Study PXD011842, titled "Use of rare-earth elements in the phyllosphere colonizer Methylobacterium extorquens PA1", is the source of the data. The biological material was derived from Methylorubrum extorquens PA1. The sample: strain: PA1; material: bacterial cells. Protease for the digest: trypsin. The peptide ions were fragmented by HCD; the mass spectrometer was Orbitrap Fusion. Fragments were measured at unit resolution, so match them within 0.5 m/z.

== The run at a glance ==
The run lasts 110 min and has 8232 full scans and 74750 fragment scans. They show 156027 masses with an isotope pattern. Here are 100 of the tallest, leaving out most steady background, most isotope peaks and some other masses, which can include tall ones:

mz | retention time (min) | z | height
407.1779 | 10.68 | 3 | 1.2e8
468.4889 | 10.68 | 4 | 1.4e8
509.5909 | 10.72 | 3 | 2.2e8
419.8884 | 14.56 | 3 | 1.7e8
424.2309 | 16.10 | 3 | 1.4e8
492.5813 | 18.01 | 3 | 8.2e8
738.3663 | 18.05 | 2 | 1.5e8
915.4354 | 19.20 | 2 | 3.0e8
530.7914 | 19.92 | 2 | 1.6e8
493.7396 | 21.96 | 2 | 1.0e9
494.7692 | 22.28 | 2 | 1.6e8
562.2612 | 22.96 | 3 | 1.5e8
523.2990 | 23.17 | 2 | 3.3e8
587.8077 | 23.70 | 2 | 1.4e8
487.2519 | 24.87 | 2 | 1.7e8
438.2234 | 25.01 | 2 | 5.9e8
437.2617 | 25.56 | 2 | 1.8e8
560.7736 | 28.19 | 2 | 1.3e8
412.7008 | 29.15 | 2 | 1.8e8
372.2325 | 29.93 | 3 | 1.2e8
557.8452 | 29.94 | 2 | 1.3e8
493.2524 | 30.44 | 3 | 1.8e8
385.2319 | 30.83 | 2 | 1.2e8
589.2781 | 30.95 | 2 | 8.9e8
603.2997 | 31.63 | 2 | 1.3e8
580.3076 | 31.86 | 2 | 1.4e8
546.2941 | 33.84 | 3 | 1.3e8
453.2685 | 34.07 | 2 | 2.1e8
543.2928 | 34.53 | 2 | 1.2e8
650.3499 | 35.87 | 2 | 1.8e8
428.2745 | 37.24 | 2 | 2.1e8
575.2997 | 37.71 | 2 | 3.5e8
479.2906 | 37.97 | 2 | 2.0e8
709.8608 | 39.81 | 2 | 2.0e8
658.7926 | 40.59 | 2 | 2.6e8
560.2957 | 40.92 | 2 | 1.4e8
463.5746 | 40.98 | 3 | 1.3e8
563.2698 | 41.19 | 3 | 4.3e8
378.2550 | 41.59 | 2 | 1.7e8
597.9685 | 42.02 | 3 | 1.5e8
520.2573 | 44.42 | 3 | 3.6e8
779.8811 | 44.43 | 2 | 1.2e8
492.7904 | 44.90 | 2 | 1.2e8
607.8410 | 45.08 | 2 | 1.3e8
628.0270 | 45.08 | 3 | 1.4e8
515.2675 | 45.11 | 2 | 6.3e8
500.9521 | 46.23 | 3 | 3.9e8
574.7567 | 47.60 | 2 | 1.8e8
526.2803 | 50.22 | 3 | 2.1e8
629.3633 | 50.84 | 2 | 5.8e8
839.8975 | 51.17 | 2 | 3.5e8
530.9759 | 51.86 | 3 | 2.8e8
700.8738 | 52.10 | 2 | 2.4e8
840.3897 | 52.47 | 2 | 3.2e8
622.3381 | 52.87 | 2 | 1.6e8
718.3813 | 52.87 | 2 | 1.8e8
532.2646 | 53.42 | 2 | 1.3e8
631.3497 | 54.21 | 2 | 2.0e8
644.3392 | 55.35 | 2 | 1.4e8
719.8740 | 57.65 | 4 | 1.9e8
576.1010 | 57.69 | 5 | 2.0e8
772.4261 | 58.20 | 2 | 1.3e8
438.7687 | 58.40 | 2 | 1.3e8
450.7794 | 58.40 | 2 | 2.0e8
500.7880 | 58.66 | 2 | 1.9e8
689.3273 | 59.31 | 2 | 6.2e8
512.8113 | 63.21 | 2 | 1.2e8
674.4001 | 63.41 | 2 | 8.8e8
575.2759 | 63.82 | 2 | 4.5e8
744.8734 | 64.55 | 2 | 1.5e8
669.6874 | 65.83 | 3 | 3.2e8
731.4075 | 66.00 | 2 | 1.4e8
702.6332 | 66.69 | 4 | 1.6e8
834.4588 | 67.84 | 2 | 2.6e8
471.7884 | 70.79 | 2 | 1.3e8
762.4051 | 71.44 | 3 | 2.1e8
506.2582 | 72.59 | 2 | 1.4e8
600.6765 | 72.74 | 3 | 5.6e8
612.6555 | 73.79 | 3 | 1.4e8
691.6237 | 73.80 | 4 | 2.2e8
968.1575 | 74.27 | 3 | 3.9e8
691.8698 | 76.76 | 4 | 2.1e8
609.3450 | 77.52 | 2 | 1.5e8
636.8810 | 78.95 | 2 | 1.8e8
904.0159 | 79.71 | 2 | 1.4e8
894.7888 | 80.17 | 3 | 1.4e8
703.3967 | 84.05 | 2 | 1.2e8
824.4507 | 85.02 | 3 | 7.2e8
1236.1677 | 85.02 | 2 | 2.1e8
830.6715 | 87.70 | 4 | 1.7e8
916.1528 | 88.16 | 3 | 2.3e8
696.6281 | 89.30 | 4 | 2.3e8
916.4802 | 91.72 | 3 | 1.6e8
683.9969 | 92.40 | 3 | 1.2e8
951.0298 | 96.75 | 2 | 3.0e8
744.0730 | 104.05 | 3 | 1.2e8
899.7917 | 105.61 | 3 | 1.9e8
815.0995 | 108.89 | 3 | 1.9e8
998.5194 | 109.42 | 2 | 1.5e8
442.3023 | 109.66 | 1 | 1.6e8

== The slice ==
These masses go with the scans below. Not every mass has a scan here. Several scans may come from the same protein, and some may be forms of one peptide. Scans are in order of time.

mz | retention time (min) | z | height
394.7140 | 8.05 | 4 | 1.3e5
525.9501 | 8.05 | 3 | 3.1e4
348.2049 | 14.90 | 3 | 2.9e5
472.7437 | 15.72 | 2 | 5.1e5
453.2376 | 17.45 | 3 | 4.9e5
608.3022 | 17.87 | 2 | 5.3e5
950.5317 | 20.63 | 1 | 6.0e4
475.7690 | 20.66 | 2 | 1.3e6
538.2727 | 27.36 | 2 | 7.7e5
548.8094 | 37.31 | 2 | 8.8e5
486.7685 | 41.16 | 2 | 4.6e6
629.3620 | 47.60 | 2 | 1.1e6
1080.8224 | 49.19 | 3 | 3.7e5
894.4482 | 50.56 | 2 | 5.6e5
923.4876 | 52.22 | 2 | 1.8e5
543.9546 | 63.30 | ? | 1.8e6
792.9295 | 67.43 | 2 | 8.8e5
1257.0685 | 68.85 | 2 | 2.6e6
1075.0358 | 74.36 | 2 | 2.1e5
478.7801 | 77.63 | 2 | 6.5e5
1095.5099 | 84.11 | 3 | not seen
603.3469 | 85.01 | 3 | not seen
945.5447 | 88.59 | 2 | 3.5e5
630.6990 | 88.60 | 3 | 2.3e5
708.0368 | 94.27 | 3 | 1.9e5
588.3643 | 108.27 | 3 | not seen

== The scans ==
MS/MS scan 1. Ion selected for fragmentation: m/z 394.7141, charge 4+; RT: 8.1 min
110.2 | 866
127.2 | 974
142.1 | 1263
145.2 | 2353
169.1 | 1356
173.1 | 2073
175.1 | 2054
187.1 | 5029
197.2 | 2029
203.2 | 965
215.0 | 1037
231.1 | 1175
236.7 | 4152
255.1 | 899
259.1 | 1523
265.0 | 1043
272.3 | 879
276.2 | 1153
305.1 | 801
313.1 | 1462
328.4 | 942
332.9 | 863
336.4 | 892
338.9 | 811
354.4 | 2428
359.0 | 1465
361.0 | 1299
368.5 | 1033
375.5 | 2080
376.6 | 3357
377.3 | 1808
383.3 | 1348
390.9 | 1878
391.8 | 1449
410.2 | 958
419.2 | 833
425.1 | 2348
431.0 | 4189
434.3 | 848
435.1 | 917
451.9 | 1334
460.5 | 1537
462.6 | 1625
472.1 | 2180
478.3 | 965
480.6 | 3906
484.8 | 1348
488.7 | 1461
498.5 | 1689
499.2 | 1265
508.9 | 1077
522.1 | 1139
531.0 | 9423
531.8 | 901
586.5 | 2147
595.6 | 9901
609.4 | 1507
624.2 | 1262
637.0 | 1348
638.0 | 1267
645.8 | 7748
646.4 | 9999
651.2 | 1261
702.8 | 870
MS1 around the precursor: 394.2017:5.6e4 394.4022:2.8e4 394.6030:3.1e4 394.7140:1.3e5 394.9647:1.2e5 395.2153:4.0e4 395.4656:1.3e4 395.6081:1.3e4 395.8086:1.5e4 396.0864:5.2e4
Annotation:
* 175.1 = y1
* 276.2 = y2
* 236.7 = y4++
* 609.4 = y5
* 451.9 = y7++
* 480.6 = y8++
* 531.0 = y9++
* 595.6 = y10++
* 645.8 = y11++
* 431.0 = y11+++
* 173.1 = b2
* 110.2 = immonium H
Sequences that fit:
1) ATLTETGHRHPVTR (confident, 99%)
Source protein: Glutamine amidotransferase domain-containing protein (KEC54_08455, A0AAX3WL76, Methylorubrum extorquens)

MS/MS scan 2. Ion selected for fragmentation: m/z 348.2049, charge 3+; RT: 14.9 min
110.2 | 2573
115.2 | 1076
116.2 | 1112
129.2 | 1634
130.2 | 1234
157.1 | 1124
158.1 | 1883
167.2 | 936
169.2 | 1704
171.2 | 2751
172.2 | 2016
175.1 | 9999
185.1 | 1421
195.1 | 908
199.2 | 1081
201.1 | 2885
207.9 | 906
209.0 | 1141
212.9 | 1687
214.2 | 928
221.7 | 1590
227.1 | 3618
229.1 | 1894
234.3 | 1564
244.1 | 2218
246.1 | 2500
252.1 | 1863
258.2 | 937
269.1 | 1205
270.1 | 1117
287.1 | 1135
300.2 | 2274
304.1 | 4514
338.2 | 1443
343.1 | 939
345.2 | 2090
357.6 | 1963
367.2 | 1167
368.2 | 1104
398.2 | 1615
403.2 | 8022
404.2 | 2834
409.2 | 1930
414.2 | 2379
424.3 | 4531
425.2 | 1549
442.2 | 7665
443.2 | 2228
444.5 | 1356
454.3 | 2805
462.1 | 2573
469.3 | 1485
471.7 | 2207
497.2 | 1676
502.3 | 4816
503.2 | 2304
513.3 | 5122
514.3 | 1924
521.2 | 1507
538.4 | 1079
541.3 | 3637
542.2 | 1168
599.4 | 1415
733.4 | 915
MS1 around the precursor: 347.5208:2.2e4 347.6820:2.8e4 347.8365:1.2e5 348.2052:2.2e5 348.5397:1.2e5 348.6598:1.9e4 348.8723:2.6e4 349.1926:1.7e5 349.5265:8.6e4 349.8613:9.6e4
Annotation:
* 175.1 = y1
* 304.1 = y2
* 403.2 = y3
* 502.3 = y4
* 244.1 = b2
* 171.2 = b3++
* 442.2 = b4
* 221.7 = b4++
* 541.3 = b5
* 287.1 = y2-NH3
* 227.1 = b2-NH3
* 404.2 = y3 M+1
* 443.2 = b4 M+1
* 542.2 = b5 M+1
Sequences that fit:
1) SRPTVVVER (confident, 99%)
Source protein: Uncharacterized protein (KEC54_04290, A0A1P8QK64, Methylorubrum extorquens)

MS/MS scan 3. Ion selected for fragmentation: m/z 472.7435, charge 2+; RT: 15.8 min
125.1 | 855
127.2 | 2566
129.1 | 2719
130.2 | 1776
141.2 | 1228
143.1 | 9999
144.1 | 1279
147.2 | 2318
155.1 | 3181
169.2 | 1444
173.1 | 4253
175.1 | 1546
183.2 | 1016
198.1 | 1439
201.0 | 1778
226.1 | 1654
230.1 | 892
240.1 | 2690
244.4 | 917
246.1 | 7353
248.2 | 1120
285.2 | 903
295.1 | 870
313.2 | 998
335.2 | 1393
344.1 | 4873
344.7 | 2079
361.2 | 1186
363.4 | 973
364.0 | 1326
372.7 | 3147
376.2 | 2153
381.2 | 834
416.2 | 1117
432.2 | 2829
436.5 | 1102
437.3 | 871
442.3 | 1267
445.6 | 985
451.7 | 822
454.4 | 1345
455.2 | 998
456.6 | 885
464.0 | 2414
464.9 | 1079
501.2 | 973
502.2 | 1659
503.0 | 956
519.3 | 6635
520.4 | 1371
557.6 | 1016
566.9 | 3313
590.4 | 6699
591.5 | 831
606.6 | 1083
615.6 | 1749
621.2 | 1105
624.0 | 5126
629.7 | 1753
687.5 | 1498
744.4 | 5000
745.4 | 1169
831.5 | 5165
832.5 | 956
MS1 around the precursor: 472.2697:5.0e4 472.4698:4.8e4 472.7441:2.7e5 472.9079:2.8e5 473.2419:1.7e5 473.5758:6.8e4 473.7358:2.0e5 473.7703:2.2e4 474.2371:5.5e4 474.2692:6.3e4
Annotation:
* 175.1 = y1
* 246.1 = y2
* 361.2 = y3
* 432.2 = y4
* 519.3 = y5
* 590.4 = y6
* 687.5 = y7
* 744.4 = y8
* 372.7 = y8++
* 831.5 = y9
* 416.2 = y9++
* 201.0 = b2
* 183.2 = b2-H2O
* 240.1 = b3-H2O
* 173.1 = a2
* 230.1 = a3
* 344.1 = y7++ or y3-NH3
* 464.0 = p-H2O++
* 520.4 = y5 M+1
* 591.5 = y6 M+1
* 745.4 = y8 M+1
* 832.5 = y9 M+1
Sequences that fit:
1) LSGPASADAR (confident, 99%)
Source protein: Translocation and assembly module TamB C-terminal domain-containing protein (Mchl_2993, B7KR95, Methylorubrum extorquens)

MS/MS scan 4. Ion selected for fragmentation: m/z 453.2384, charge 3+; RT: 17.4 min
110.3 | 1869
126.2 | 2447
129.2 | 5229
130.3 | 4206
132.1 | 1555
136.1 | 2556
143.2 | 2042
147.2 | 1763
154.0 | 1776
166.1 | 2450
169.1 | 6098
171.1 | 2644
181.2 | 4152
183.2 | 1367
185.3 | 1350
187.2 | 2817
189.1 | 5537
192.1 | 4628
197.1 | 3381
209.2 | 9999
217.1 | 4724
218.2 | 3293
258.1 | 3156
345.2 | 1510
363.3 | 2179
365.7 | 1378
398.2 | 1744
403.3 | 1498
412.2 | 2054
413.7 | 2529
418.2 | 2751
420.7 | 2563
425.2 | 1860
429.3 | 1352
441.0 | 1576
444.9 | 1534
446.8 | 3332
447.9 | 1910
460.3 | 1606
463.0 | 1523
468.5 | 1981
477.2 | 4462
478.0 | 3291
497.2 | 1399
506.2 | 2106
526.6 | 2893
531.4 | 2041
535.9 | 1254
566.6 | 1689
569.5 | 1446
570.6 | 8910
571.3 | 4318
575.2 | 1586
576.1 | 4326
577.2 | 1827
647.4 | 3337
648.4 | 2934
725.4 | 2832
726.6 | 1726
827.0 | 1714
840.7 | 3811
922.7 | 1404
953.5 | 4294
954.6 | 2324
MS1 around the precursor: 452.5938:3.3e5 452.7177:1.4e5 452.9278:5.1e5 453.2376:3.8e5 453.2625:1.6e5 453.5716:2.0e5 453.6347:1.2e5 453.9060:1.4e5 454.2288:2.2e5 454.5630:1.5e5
Annotation:
* 345.2 = y3
* 460.3 = y4
* 531.4 = y5
* 725.4 = y7
* 363.3 = y7++
* 840.7 = y8
* 420.7 = y8++
* 953.5 = y9
* 477.2 = y9++
* 209.2 = b2
* 181.2 = a2
* 726.6 = y7 M+1
* 954.6 = y9 M+1
Sequences that fit:
1) AHPVIDGHADVAR (confident, 99%)
Source protein: Translocation and assembly module TamB C-terminal domain-containing protein (Mchl_2993, B7KR95, Methylorubrum extorquens)

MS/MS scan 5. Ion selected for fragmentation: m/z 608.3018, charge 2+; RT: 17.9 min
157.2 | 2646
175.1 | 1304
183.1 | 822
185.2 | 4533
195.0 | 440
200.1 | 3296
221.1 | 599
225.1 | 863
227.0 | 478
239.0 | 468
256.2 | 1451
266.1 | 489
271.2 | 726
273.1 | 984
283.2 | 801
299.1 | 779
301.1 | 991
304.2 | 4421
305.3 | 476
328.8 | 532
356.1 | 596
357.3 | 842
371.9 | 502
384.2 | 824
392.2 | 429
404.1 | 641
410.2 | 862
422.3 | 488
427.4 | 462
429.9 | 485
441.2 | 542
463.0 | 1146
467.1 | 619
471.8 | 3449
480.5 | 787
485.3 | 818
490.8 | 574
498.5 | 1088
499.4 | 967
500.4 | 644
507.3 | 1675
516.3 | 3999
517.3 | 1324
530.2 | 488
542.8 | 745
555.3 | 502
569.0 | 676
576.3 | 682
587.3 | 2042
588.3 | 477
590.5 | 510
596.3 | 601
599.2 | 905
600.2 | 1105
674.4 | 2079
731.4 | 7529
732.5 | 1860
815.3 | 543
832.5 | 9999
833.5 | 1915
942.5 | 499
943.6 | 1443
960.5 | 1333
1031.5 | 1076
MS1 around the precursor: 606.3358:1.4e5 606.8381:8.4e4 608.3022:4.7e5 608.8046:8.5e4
Annotation:
* 175.1 = y1
* 304.2 = y2
* 516.3 = y4
* 587.3 = y5
* 674.4 = y6
* 731.4 = y7
* 832.5 = y8
* 960.5 = y9
* 1031.5 = y10
* 185.2 = b2
* 256.2 = b3
* 384.2 = b4
* 485.3 = b5
* 357.3 = y7-H2O++
* 942.5 = y9-H2O
* 943.6 = y9-NH3
* 471.8 = y9-H2O++
* 507.3 = y10-H2O++
* 157.2 = a2
* 599.2 = p-H2O++
* 517.3 = y4 M+1
* 588.3 = y5 M+1
* 732.5 = y7 M+1
* 833.5 = y8 M+1
Sequences that fit:
1) LAAQTGSAPDER (confident, 99%)
Source protein: Blue-light-activated histidine kinase (Mchl_1350, B7KR27, Methylorubrum extorquens)

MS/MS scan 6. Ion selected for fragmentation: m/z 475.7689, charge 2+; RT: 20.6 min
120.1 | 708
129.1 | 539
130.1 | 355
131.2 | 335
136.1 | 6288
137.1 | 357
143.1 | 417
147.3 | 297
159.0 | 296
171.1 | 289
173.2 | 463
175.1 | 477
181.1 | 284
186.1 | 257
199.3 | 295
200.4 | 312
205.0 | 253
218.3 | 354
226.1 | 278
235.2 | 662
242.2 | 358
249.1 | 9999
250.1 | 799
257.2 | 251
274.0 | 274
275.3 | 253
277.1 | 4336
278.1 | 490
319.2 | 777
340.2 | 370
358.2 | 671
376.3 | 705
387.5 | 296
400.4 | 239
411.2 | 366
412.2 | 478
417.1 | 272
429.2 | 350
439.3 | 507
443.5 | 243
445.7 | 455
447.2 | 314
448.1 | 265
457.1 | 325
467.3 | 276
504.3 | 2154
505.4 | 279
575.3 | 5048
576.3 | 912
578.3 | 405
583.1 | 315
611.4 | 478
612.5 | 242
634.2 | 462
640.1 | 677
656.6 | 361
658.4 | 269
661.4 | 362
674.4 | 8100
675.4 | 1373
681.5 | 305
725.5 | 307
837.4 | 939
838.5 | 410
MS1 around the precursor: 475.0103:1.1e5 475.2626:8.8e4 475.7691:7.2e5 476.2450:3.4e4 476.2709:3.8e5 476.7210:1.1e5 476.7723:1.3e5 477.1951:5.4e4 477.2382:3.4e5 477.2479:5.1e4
Annotation:
* 147.3 = y1
* 218.3 = y2
* 319.2 = y3
* 575.3 = y6
* 674.4 = y7
* 837.4 = y8
* 277.1 = b2
* 376.3 = b3
* 129.1 = y1-H2O
* 358.2 = b3-H2O
* 249.1 = a2
* 504.3 = y5 or b5
* 136.1 = immonium Y
* 576.3 = y6 M+1
* 675.4 = y7 M+1
* 838.5 = y8 M+1
Sequences that fit:
1) LYVAGQTAK (confident, 99%)
Source protein: KaiB domain protein (Mchl_4477, B7KP01, Methylorubrum extorquens)

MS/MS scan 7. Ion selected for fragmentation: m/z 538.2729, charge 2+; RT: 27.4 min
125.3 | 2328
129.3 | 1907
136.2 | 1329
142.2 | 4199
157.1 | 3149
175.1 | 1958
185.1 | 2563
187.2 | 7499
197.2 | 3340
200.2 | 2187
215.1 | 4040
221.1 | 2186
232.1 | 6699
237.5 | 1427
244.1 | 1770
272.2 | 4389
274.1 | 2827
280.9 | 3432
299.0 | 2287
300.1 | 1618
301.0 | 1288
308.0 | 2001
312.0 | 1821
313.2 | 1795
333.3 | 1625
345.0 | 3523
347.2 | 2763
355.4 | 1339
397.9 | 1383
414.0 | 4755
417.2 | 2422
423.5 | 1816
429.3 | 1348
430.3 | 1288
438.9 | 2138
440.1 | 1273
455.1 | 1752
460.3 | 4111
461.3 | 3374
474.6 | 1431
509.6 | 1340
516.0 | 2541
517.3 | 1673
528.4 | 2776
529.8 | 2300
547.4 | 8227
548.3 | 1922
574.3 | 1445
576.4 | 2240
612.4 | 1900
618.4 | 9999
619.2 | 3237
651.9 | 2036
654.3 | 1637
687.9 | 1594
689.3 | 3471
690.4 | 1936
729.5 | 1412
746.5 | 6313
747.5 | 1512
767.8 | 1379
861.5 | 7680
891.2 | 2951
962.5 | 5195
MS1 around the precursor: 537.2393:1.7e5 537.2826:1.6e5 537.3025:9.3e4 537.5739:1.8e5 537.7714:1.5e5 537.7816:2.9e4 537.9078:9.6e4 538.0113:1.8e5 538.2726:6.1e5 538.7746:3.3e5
Annotation:
* 175.1 = y1
* 232.1 = y2
* 347.2 = y3
* 460.3 = y4
* 547.4 = y5
* 618.4 = y6
* 689.3 = y7
* 746.5 = y8
* 861.5 = y9
* 962.5 = y10
* 215.1 = b2
* 729.5 = b8
* 157.1 = y1-H2O
* 197.2 = b2-H2O
* 187.2 = a2
* 548.3 = y5 M+1
* 690.4 = y7 M+1
* 747.5 = y8 M+1
Sequences that fit:
1) LTDGAASIDGR (confident, 99%)
Source protein: Translocation and assembly module TamB C-terminal domain-containing protein (Mchl_2993, B7KR95, Methylorubrum extorquens)

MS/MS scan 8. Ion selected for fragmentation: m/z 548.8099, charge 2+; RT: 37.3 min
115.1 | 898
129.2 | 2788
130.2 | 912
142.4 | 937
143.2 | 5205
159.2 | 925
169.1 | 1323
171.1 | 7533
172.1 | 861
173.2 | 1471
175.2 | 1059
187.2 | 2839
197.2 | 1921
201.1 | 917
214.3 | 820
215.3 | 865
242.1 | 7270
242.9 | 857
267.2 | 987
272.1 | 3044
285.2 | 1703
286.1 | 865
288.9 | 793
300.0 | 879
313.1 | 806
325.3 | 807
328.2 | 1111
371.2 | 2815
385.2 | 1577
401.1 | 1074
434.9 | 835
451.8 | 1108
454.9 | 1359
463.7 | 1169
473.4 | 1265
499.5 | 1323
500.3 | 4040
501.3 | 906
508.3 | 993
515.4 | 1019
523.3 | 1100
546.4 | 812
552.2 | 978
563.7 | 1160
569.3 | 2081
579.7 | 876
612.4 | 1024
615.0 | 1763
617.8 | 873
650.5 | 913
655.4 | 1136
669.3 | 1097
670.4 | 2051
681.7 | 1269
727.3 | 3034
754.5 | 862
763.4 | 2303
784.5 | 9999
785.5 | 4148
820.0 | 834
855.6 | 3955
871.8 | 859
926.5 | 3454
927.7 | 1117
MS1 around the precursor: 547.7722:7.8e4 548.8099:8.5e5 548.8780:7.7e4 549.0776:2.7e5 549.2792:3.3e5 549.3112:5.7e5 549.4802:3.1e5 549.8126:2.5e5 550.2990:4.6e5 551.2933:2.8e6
Annotation:
* 175.2 = y1
* 272.1 = y2
* 371.2 = y3
* 500.3 = y4
* 670.4 = y6
* 727.3 = y7
* 784.5 = y8
* 855.6 = y9
* 926.5 = y10
* 499.5 = y11++
* 171.1 = b2
* 242.1 = b3
* 313.1 = b4
* 143.2 = a2
* 285.2 = a4
* 501.3 = y4 M+1
* 785.5 = y8 M+1
* 927.7 = y10 M+1
Sequences that fit:
1) VAAAGGGIEVPR (confident, 99%)
Source protein: Glutamine amidotransferase domain-containing protein (KEC54_08455, A0AAX3WL76, Methylorubrum extorquens)

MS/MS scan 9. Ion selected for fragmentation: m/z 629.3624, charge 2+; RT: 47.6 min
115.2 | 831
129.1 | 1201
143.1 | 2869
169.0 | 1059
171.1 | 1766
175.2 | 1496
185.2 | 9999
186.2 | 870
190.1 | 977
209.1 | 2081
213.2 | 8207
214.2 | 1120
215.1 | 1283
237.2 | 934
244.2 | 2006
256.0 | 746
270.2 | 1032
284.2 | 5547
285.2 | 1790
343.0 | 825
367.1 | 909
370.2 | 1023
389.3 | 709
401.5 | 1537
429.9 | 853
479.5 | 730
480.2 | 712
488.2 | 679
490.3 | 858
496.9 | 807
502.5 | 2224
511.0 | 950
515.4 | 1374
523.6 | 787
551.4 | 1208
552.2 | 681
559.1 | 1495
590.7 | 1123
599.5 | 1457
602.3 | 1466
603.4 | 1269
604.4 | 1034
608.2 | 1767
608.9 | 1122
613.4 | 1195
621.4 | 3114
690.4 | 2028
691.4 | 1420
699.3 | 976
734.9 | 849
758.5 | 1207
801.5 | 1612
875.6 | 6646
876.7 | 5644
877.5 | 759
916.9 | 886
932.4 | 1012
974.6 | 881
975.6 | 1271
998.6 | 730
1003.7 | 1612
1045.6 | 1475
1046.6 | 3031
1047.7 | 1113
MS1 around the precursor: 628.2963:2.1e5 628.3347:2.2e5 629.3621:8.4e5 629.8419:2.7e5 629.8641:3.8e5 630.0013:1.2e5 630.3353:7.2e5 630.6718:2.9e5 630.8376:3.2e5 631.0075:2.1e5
Annotation:
* 175.2 = y1
* 490.3 = y4
* 603.4 = y5
* 690.4 = y6
* 875.6 = y8
* 974.6 = y9
* 1045.6 = y10
* 523.6 = y10++
* 213.2 = b2
* 284.2 = b3
* 551.4 = b6-NH3
* 185.2 = a2
Sequences that fit:
1) LVAVGQSIDTVR (confident, 99%)
Source protein: a variant or close relative of Translocation and assembly module TamB C-terminal domain-containing protein (Mchl_2993, B7KR95, Methylorubrum extorquens)

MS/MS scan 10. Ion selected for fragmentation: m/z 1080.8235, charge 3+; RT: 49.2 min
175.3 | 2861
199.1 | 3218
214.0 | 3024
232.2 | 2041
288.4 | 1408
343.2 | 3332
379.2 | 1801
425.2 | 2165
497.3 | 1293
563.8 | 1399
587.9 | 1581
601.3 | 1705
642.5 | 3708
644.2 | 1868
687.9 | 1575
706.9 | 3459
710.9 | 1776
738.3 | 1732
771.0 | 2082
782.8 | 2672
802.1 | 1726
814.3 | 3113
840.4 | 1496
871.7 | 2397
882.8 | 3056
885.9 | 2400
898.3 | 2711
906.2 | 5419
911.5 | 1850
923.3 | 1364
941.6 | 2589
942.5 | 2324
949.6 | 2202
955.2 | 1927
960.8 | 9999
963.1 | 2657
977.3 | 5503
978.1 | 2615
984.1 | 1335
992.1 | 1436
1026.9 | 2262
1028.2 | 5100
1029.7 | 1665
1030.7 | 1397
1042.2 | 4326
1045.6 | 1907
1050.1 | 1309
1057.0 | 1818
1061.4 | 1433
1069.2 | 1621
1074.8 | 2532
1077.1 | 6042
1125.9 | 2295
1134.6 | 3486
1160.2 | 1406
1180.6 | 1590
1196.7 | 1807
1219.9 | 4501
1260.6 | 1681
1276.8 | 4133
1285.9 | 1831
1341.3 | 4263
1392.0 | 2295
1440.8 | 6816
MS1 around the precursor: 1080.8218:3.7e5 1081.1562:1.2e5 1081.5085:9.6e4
Annotation:
* 175.3 = y1
* 288.4 = y2
* 425.2 = y3
* 911.5 = y7
* 642.5 = y11++
* 906.2 = y16++
* 941.6 = y17++
* 977.3 = y18++
* 1077.1 = y20++
* 1134.6 = y21++
* 1219.9 = y23++
* 1392.0 = y26++
* 1440.8 = y27++
* 960.8 = y27+++
* 232.2 = b3
* 214.0 = b3-H2O
* 343.2 = b4-H2O
* 1260.6 = a13
* 706.9 = b15-H2O++ or y12++
* 1074.8 = p-H2O+++
Sequences that fit:
1) SGSEPTEDGLDAEAAGQVNEGTVDEGHYHLR (probable, 90%)
Source protein: KaiB domain protein (Mchl_4477, B7KP01, Methylorubrum extorquens)

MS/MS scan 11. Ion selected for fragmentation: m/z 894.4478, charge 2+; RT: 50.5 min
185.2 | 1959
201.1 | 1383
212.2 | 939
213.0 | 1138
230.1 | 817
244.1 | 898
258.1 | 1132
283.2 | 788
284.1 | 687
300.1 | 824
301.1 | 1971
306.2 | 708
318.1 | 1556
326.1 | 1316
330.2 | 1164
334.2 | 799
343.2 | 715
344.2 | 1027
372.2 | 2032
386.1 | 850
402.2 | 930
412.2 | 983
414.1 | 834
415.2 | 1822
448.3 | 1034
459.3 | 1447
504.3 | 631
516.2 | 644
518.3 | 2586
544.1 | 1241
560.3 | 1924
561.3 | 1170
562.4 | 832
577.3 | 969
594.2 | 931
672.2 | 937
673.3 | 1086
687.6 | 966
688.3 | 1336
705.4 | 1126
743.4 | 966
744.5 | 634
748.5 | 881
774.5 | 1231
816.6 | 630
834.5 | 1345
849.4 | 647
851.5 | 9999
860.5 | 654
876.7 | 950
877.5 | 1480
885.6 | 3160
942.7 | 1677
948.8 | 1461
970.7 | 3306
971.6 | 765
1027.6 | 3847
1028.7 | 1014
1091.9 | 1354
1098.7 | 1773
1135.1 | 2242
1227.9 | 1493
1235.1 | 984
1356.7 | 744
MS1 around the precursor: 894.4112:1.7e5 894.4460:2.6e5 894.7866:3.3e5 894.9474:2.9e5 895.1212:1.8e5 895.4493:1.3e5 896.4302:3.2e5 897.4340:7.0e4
Annotation:
* 402.2 = y4
* 459.3 = y5
* 560.3 = y6
* 774.5 = y8
* 970.7 = y10
* 1027.6 = y11
* 1098.7 = y12
* 1227.9 = y13
* 1356.7 = y14
* 230.1 = b2
* 212.2 = b2-H2O
* 213.0 = b2-NH3
* 343.2 = b3-H2O
* 344.2 = b3-NH3
* 414.1 = b4-H2O
* 415.2 = b4-NH3
* 544.1 = b5-NH3
* 672.2 = b6-H2O
* 743.4 = b7-H2O
* 673.3 = b6-NH3 or y7
* 885.6 = p-H2O++
* 971.6 = y10 M+1
* 1028.7 = y11 M+1
Sequences that fit:
1) QTMAEEAGPVTITGPTGK (confident, 98%)
Source protein: Glutamine amidotransferase domain-containing protein (KEC54_08455, A0AAX3WL76, Methylorubrum extorquens)

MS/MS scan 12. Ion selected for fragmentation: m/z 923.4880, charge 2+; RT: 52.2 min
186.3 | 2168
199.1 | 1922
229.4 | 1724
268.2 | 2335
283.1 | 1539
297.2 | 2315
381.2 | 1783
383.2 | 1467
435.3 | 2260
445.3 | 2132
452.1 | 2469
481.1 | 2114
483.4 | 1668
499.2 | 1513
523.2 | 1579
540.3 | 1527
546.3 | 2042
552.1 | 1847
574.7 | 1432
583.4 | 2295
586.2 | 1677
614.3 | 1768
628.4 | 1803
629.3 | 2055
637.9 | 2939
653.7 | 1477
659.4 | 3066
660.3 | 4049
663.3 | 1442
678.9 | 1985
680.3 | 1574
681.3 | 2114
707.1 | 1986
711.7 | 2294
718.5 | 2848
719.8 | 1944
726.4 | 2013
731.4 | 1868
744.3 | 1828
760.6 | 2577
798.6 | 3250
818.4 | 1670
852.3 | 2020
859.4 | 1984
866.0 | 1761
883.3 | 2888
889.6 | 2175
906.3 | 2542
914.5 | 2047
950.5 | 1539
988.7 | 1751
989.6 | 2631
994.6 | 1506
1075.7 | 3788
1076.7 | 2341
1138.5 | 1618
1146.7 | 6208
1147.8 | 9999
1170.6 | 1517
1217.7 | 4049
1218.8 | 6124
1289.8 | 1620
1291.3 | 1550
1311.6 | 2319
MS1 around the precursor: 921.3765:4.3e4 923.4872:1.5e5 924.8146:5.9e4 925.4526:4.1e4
Annotation:
* 445.3 = y4
* 546.3 = y5
* 659.4 = y6
* 760.6 = y7
* 988.7 = y9
* 1075.7 = y10
* 1146.7 = y11
* 1217.7 = y12
* 629.3 = b7
* 268.2 = b3-H2O
* 383.2 = b4-NH3
* 540.3 = b6-H2O
* 1170.6 = b13-NH3
* 914.5 = p-H2O++
* 1076.7 = y10 M+1
Sequences that fit:
1) LTANGTAAASDITLTAQAR (probable, 90%)
Source protein: Translocation and assembly module TamB C-terminal domain-containing protein (Mchl_2993, B7KR95, Methylorubrum extorquens)

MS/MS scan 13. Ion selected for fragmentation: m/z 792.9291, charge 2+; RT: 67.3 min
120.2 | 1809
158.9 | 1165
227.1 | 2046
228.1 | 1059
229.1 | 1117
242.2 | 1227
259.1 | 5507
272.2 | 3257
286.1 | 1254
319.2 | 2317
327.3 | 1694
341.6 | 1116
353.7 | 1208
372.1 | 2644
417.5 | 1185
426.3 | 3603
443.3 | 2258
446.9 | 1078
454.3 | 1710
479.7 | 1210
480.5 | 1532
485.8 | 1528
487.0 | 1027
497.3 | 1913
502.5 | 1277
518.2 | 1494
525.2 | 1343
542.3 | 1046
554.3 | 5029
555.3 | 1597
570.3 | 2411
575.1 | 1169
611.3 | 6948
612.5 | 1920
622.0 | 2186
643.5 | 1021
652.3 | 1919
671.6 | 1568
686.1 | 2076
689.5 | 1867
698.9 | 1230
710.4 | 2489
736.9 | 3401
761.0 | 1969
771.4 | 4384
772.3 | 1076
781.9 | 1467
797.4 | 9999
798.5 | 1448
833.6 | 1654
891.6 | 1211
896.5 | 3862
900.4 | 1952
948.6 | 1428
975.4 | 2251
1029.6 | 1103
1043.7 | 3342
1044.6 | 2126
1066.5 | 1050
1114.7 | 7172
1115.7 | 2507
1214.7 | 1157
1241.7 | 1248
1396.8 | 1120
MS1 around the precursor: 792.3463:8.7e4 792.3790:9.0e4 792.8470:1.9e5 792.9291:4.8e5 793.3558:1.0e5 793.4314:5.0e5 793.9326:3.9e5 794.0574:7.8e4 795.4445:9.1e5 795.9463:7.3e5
Annotation:
* 272.2 = y2
* 554.3 = y5
* 611.3 = y6
* 710.4 = y7
* 797.4 = y8
* 896.5 = y9
* 1043.7 = y10
* 1114.7 = y11
* 259.1 = b3
* 372.1 = b4
* 542.3 = b6
* 689.5 = b7
* 242.2 = b3-NH3
* 454.3 = b5-NH3
* 525.2 = b6-NH3
* 771.4 = b8-NH3
* 443.3 = a5
* 120.2 = immonium F
* 555.3 = y5 M+1
* 612.5 = y6 M+1
* 772.3 = b8-NH3 M+1
* 798.5 = y8 M+1
* 1044.6 = y10 M+1
* 1115.7 = y11 M+1
Sequences that fit:
1) SGNLVAFVSVGPANPR (confident, 99%)
Source protein: Glutamine amidotransferase domain-containing protein (KEC54_08455, A0AAX3WL76, Methylorubrum extorquens)

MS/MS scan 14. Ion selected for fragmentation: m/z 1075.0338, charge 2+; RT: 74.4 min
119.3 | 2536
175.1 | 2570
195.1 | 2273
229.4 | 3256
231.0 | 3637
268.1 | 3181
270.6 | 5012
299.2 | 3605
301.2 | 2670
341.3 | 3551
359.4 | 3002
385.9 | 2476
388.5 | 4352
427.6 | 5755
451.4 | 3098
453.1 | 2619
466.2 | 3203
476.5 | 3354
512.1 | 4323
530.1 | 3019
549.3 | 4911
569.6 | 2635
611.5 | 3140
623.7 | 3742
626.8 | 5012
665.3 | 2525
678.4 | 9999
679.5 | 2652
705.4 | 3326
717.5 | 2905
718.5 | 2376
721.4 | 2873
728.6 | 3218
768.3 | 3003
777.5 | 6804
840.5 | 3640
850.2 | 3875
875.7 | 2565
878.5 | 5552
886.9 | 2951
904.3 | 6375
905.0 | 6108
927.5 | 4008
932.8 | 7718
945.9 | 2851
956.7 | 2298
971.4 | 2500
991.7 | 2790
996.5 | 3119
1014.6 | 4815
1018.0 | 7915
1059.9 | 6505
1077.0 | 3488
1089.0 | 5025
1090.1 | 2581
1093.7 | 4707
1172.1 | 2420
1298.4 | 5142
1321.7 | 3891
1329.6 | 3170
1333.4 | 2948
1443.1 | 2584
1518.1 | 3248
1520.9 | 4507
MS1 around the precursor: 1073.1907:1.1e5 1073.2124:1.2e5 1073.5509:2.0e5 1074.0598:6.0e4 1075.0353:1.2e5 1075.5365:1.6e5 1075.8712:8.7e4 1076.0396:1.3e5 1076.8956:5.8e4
Annotation:
* 175.1 = y1
* 549.3 = y5
* 678.4 = y6
* 777.5 = y7
* 878.5 = y8
* 991.7 = y9
* 1520.9 = y14
* 956.7 = b11
* 679.5 = y6 M+1
Sequences that fit:
1) AAAGSDGVLDVTTLTVESDTAR (probable, 90%)
Source protein: Translocation and assembly module TamB C-terminal domain-containing protein (Mchl_2993, B7KR95, Methylorubrum extorquens)

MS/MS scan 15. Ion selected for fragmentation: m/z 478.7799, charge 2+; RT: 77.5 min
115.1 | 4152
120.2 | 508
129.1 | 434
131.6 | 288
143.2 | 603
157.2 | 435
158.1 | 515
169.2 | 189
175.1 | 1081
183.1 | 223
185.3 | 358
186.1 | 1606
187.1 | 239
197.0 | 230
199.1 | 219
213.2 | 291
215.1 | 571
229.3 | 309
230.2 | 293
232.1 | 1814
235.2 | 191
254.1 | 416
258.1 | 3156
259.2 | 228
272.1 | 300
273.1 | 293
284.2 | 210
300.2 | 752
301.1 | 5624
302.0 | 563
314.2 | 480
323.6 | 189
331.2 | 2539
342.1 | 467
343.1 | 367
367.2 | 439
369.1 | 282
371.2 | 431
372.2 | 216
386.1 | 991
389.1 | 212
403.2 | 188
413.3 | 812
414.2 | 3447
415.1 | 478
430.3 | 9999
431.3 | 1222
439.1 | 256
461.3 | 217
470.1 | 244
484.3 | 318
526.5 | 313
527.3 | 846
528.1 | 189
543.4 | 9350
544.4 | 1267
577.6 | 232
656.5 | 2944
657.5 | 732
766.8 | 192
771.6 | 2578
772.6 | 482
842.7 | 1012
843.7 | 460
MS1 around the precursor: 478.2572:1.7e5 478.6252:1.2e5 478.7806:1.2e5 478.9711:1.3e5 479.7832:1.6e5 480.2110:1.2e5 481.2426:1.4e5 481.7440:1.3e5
Annotation: nothing assigned
Sequences that fit: unknown

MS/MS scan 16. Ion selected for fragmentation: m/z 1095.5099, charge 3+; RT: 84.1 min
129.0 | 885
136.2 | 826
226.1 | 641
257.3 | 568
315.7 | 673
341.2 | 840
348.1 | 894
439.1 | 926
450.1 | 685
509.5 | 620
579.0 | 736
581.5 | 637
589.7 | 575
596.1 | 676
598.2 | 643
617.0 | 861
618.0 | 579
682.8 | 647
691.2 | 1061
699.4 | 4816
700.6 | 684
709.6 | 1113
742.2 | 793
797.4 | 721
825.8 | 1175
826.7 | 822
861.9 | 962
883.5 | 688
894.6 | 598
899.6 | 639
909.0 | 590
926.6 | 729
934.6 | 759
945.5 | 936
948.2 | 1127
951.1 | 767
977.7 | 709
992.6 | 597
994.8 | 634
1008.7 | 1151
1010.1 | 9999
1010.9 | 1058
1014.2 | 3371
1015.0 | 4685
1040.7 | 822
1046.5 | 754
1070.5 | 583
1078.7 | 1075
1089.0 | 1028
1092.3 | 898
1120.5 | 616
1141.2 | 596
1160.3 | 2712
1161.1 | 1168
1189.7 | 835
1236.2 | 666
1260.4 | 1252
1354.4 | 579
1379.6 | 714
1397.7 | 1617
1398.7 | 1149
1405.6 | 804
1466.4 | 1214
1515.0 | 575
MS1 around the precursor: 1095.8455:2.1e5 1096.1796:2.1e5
Annotation:
* 1070.5 = y10
* 1397.7 = y13
* 699.4 = y13++
* 797.4 = y15++
* 825.8 = y16++
* 861.9 = y17++
* 1160.3 = y22++
* 1260.4 = y24++
* 977.7 = y27+++
* 1010.1 = y28+++
* 129.0 = b2
* 257.3 = b3
* 894.6 = b17++
* 992.6 = b19++
* 1379.6 = y13-H2O
* 945.5 = y26+++ or y19-H2O++
* 1398.7 = y13 M+1
Sequences that fit:
1) AGQPPWQSLPWQGEAGPVPDDGDKHGPEISM via the M+1 peak (likely, 65%)
2) AGQPPWQSLPWEGEAGPVPDDGDKHGPEISM (unlikely, 20%)
Source protein: Uncharacterized protein (KEC54_21735, A0A2N9ALQ9, Methylorubrum extorquens), if the peptide is right

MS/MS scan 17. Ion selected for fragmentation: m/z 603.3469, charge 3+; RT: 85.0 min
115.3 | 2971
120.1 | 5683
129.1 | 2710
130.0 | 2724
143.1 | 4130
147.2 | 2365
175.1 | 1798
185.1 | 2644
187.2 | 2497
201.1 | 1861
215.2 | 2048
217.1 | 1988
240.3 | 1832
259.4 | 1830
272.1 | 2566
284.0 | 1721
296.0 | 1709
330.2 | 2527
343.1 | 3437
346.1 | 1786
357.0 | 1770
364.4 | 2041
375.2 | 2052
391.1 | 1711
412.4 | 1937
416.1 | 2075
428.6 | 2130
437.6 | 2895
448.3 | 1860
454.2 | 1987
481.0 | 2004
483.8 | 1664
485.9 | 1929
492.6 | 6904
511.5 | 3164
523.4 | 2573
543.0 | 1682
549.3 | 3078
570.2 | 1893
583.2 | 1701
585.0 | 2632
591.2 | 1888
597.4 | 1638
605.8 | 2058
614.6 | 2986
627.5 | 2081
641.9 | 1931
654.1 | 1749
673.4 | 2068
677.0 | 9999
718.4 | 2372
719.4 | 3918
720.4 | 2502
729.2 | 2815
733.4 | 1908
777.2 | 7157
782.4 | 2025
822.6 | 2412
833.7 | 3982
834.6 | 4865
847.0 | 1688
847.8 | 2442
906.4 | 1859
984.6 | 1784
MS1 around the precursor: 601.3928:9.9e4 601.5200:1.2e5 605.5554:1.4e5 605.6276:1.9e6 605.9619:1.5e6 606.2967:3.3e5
Annotation:
* 147.2 = y1
* 718.4 = y7
* 984.6 = y9
* 492.6 = y9++
* 549.3 = y10++
* 585.0 = y11++
* 641.9 = y12++
* 677.0 = y13++
* 733.4 = y14++
* 777.2 = y15++
* 833.7 = y16++
* 143.1 = b2
* 343.1 = b4
* 130.0 = y1-NH3
* 822.6 = b17-H2O++
Sequences that fit:
1) AALSLALALHELATNATK (confident, 99%)
Source protein: Blue-light-activated histidine kinase (Mchl_1350, B7KR27, Methylorubrum extorquens)

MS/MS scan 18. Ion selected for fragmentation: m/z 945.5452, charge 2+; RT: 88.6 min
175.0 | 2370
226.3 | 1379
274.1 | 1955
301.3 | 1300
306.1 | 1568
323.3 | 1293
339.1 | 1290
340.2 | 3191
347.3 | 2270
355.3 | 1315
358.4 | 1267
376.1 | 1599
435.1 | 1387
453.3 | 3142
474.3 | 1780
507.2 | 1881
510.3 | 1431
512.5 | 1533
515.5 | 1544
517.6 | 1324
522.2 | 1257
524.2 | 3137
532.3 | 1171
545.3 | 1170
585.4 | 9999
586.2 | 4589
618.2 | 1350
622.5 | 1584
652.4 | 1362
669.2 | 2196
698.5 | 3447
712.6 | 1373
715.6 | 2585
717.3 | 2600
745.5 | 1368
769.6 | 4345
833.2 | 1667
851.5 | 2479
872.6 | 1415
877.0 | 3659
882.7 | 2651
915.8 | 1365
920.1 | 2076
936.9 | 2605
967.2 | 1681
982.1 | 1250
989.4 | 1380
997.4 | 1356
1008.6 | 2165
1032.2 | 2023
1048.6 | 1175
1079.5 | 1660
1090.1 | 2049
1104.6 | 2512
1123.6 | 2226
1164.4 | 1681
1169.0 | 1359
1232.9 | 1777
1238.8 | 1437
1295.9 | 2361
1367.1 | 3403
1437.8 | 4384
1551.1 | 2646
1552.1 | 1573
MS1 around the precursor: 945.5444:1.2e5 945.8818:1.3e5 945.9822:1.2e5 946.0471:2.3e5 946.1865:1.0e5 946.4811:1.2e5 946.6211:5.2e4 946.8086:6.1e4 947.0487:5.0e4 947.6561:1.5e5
Annotation:
* 175.0 = y1
* 274.1 = y2
* 585.4 = y5
* 698.5 = y6
* 769.6 = y7
* 882.7 = y8
* 1123.6 = y10
* 1238.8 = y11
* 1295.9 = y12
* 1367.1 = y13
* 1437.8 = y14
* 1551.1 = y15
* 340.2 = b3
* 453.3 = b4
* 524.2 = b5
* 652.4 = b7
* 1008.6 = b10
* 323.3 = b3-NH3
* 435.1 = b4-H2O
* 507.2 = b5-NH3
* 1104.6 = b11-NH3
* 936.9 = p-H2O++
* 586.2 = y5 M+1
* 1552.1 = y15 M+1
Sequences that fit:
1) NPQLAAGDQILAIPTLVR (confident, 99%)
Source protein: KaiB domain protein (Mchl_4477, B7KP01, Methylorubrum extorquens)

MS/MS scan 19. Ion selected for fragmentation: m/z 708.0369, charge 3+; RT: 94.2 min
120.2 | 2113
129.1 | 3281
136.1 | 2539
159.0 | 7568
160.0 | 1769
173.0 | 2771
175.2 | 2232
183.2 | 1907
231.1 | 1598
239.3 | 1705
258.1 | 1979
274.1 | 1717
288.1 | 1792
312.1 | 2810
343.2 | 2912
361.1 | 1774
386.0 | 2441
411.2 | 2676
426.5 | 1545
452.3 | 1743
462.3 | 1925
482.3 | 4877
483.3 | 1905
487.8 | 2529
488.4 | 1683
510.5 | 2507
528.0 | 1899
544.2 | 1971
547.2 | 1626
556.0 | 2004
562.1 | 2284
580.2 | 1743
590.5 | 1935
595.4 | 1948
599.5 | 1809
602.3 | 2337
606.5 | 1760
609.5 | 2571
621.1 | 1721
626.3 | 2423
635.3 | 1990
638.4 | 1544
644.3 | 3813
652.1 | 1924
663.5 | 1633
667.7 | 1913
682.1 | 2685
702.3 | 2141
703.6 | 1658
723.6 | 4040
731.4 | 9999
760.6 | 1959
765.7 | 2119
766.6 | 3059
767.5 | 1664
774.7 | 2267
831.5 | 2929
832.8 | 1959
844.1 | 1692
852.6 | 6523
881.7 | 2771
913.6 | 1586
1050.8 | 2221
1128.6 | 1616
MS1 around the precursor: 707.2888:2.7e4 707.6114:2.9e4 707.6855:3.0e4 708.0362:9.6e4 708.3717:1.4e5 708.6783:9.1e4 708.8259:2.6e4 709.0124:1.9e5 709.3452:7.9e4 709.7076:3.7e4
Annotation:
* 312.1 = y2
* 411.2 = y3
* 482.3 = y4
* 595.4 = y5
* 723.6 = y7
* 852.6 = y8
* 1050.8 = y10
* 590.5 = y11++
* 626.3 = y12++
* 766.6 = y15++
* 881.7 = y17++
* 361.1 = b3
* 462.3 = b4
* 343.2 = b3-H2O
* 528.0 = b10-H2O++
* 175.2 = y1 or b2
* 644.3 = b6-H2O or y18-H2O+++
* 702.3 = p-H2O+++
* 159.0 = immonium W
* 483.3 = y4 M+1
Sequences that fit:
1) SSWTEAPIAEVVEGALAVHR (confident, 99%)
Source protein: Blue-light-activated histidine kinase (Mchl_1350, B7KR27, Methylorubrum extorquens)

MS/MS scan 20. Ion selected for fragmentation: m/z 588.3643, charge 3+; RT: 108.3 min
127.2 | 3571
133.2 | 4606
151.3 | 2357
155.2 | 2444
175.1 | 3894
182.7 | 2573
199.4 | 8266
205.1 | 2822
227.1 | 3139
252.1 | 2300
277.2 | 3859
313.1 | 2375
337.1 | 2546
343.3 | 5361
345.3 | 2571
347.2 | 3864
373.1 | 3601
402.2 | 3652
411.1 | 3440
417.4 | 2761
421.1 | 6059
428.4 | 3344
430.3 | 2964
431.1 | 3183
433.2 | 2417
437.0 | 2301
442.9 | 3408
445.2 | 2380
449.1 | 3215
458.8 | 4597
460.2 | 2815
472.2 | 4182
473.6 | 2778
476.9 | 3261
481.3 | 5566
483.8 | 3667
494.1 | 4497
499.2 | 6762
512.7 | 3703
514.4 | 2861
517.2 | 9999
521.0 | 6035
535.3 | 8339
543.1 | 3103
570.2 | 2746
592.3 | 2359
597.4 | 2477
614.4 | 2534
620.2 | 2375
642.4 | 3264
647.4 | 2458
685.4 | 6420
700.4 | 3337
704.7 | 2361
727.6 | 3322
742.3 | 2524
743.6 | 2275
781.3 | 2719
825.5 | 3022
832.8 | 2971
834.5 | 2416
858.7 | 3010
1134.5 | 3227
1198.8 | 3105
Annotation:
* 175.1 = y1
* 345.3 = y3
* 402.2 = y4
* 685.4 = y7
* 343.3 = y7++
* 1198.8 = y12
* 825.5 = y17++
* 227.1 = b2
* 433.2 = b9++
* 483.8 = b10++
Sequences that fit:
1) LLLPGAAVETLLVAGLGR (probable, 90%)
Source protein: Polysaccharide biosynthesis enzyme WcbI domain-containing protein (BK022_07530, A0A1S1P2E5, Methylorubrum extorquens)

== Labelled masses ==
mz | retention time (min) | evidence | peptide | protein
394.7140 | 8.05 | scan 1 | ATLTETGHRHPVTR | Glutamine amidotransferase domain-containing protein (A0AAX3WL76)
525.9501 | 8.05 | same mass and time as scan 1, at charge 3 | ATLTETGHRHPVTR | Glutamine amidotransferase domain-containing protein (A0AAX3WL76)
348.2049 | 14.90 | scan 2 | SRPTVVVER | Uncharacterized protein (A0A1P8QK64)
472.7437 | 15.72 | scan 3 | LSGPASADAR | Translocation and assembly module TamB C-terminal domain-containing protein (B7KR95)
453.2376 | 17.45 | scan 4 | AHPVIDGHADVAR | Translocation and assembly module TamB C-terminal domain-containing protein (B7KR95)
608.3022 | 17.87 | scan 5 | LAAQTGSAPDER | Blue-light-activated histidine kinase (B7KR27)
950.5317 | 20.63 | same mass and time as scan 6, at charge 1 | LYVAGQTAK | KaiB domain protein (B7KP01)
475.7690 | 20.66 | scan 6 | LYVAGQTAK | KaiB domain protein (B7KP01)
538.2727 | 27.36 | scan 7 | LTDGAASIDGR | Translocation and assembly module TamB C-terminal domain-containing protein (B7KR95)
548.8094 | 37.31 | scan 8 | VAAAGGGIEVPR | Glutamine amidotransferase domain-containing protein (A0AAX3WL76)
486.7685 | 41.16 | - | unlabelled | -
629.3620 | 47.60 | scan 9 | LVAVGQSIDTVR | a variant or close relative of Translocation and assembly module TamB C-terminal domain-containing protein (B7KR95)
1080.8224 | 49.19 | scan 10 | SGSEPTEDGLDAEAAGQVNEGTVDEGHYHLR | KaiB domain protein (B7KP01)
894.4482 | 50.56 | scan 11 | QTMAEEAGPVTITGPTGK | Glutamine amidotransferase domain-containing protein (A0AAX3WL76)
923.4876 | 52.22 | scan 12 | LTANGTAAASDITLTAQAR | Translocation and assembly module TamB C-terminal domain-containing protein (B7KR95)
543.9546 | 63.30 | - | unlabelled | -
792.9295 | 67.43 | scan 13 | SGNLVAFVSVGPANPR | Glutamine amidotransferase domain-containing protein (A0AAX3WL76)
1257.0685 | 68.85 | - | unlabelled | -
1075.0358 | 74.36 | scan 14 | AAAGSDGVLDVTTLTVESDTAR | Translocation and assembly module TamB C-terminal domain-containing protein (B7KR95)
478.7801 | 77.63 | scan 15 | unlabelled | -
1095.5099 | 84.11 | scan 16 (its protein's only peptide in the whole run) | AGQPPWQSLPWQGEAGPVPDDGDKHGPEISM via the M+1 peak (uncertain) | Uncharacterized protein (A0A2N9ALQ9), if the peptide is right (rests on one peptide)
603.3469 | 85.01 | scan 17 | AALSLALALHELATNATK | Blue-light-activated histidine kinase (B7KR27)
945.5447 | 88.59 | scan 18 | NPQLAAGDQILAIPTLVR | KaiB domain protein (B7KP01)
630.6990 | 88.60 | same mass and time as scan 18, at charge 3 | NPQLAAGDQILAIPTLVR | KaiB domain protein (B7KP01)
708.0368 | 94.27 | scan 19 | SSWTEAPIAEVVEGALAVHR | Blue-light-activated histidine kinase (B7KR27)
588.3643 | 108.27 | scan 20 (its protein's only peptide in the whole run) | LLLPGAAVETLLVAGLGR | Polysaccharide biosynthesis enzyme WcbI domain-containing protein (A0A1S1P2E5) (rests on one peptide)

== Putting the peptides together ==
- Scans 1, 8, 11 and 13: 4 peptides of Glutamine amidotransferase domain-containing protein (KEC54_08455, A0AAX3WL76, Methylorubrum extorquens). These scans cover residues 414-427, 536-553, 583-598 and 624-635 of its 696 residues.
- Scans 3, 4, 7, 9, 12 and 14: 6 peptides of Translocation and assembly module TamB C-terminal domain-containing protein (Mchl_2993, B7KR95, Methylorubrum extorquens) or of its close relatives.
- Scans 5, 17 and 19: 3 peptides of Blue-light-activated histidine kinase (Mchl_1350, B7KR27, Methylorubrum extorquens). These scans cover residues 251-262, 867-886 and 906-923 of its 1016 residues.
- Scans 6, 10 and 18: 3 peptides of KaiB domain protein (Mchl_4477, B7KP01, Methylorubrum extorquens). These scans cover residues 2-41 and 71-88 of its 130 residues.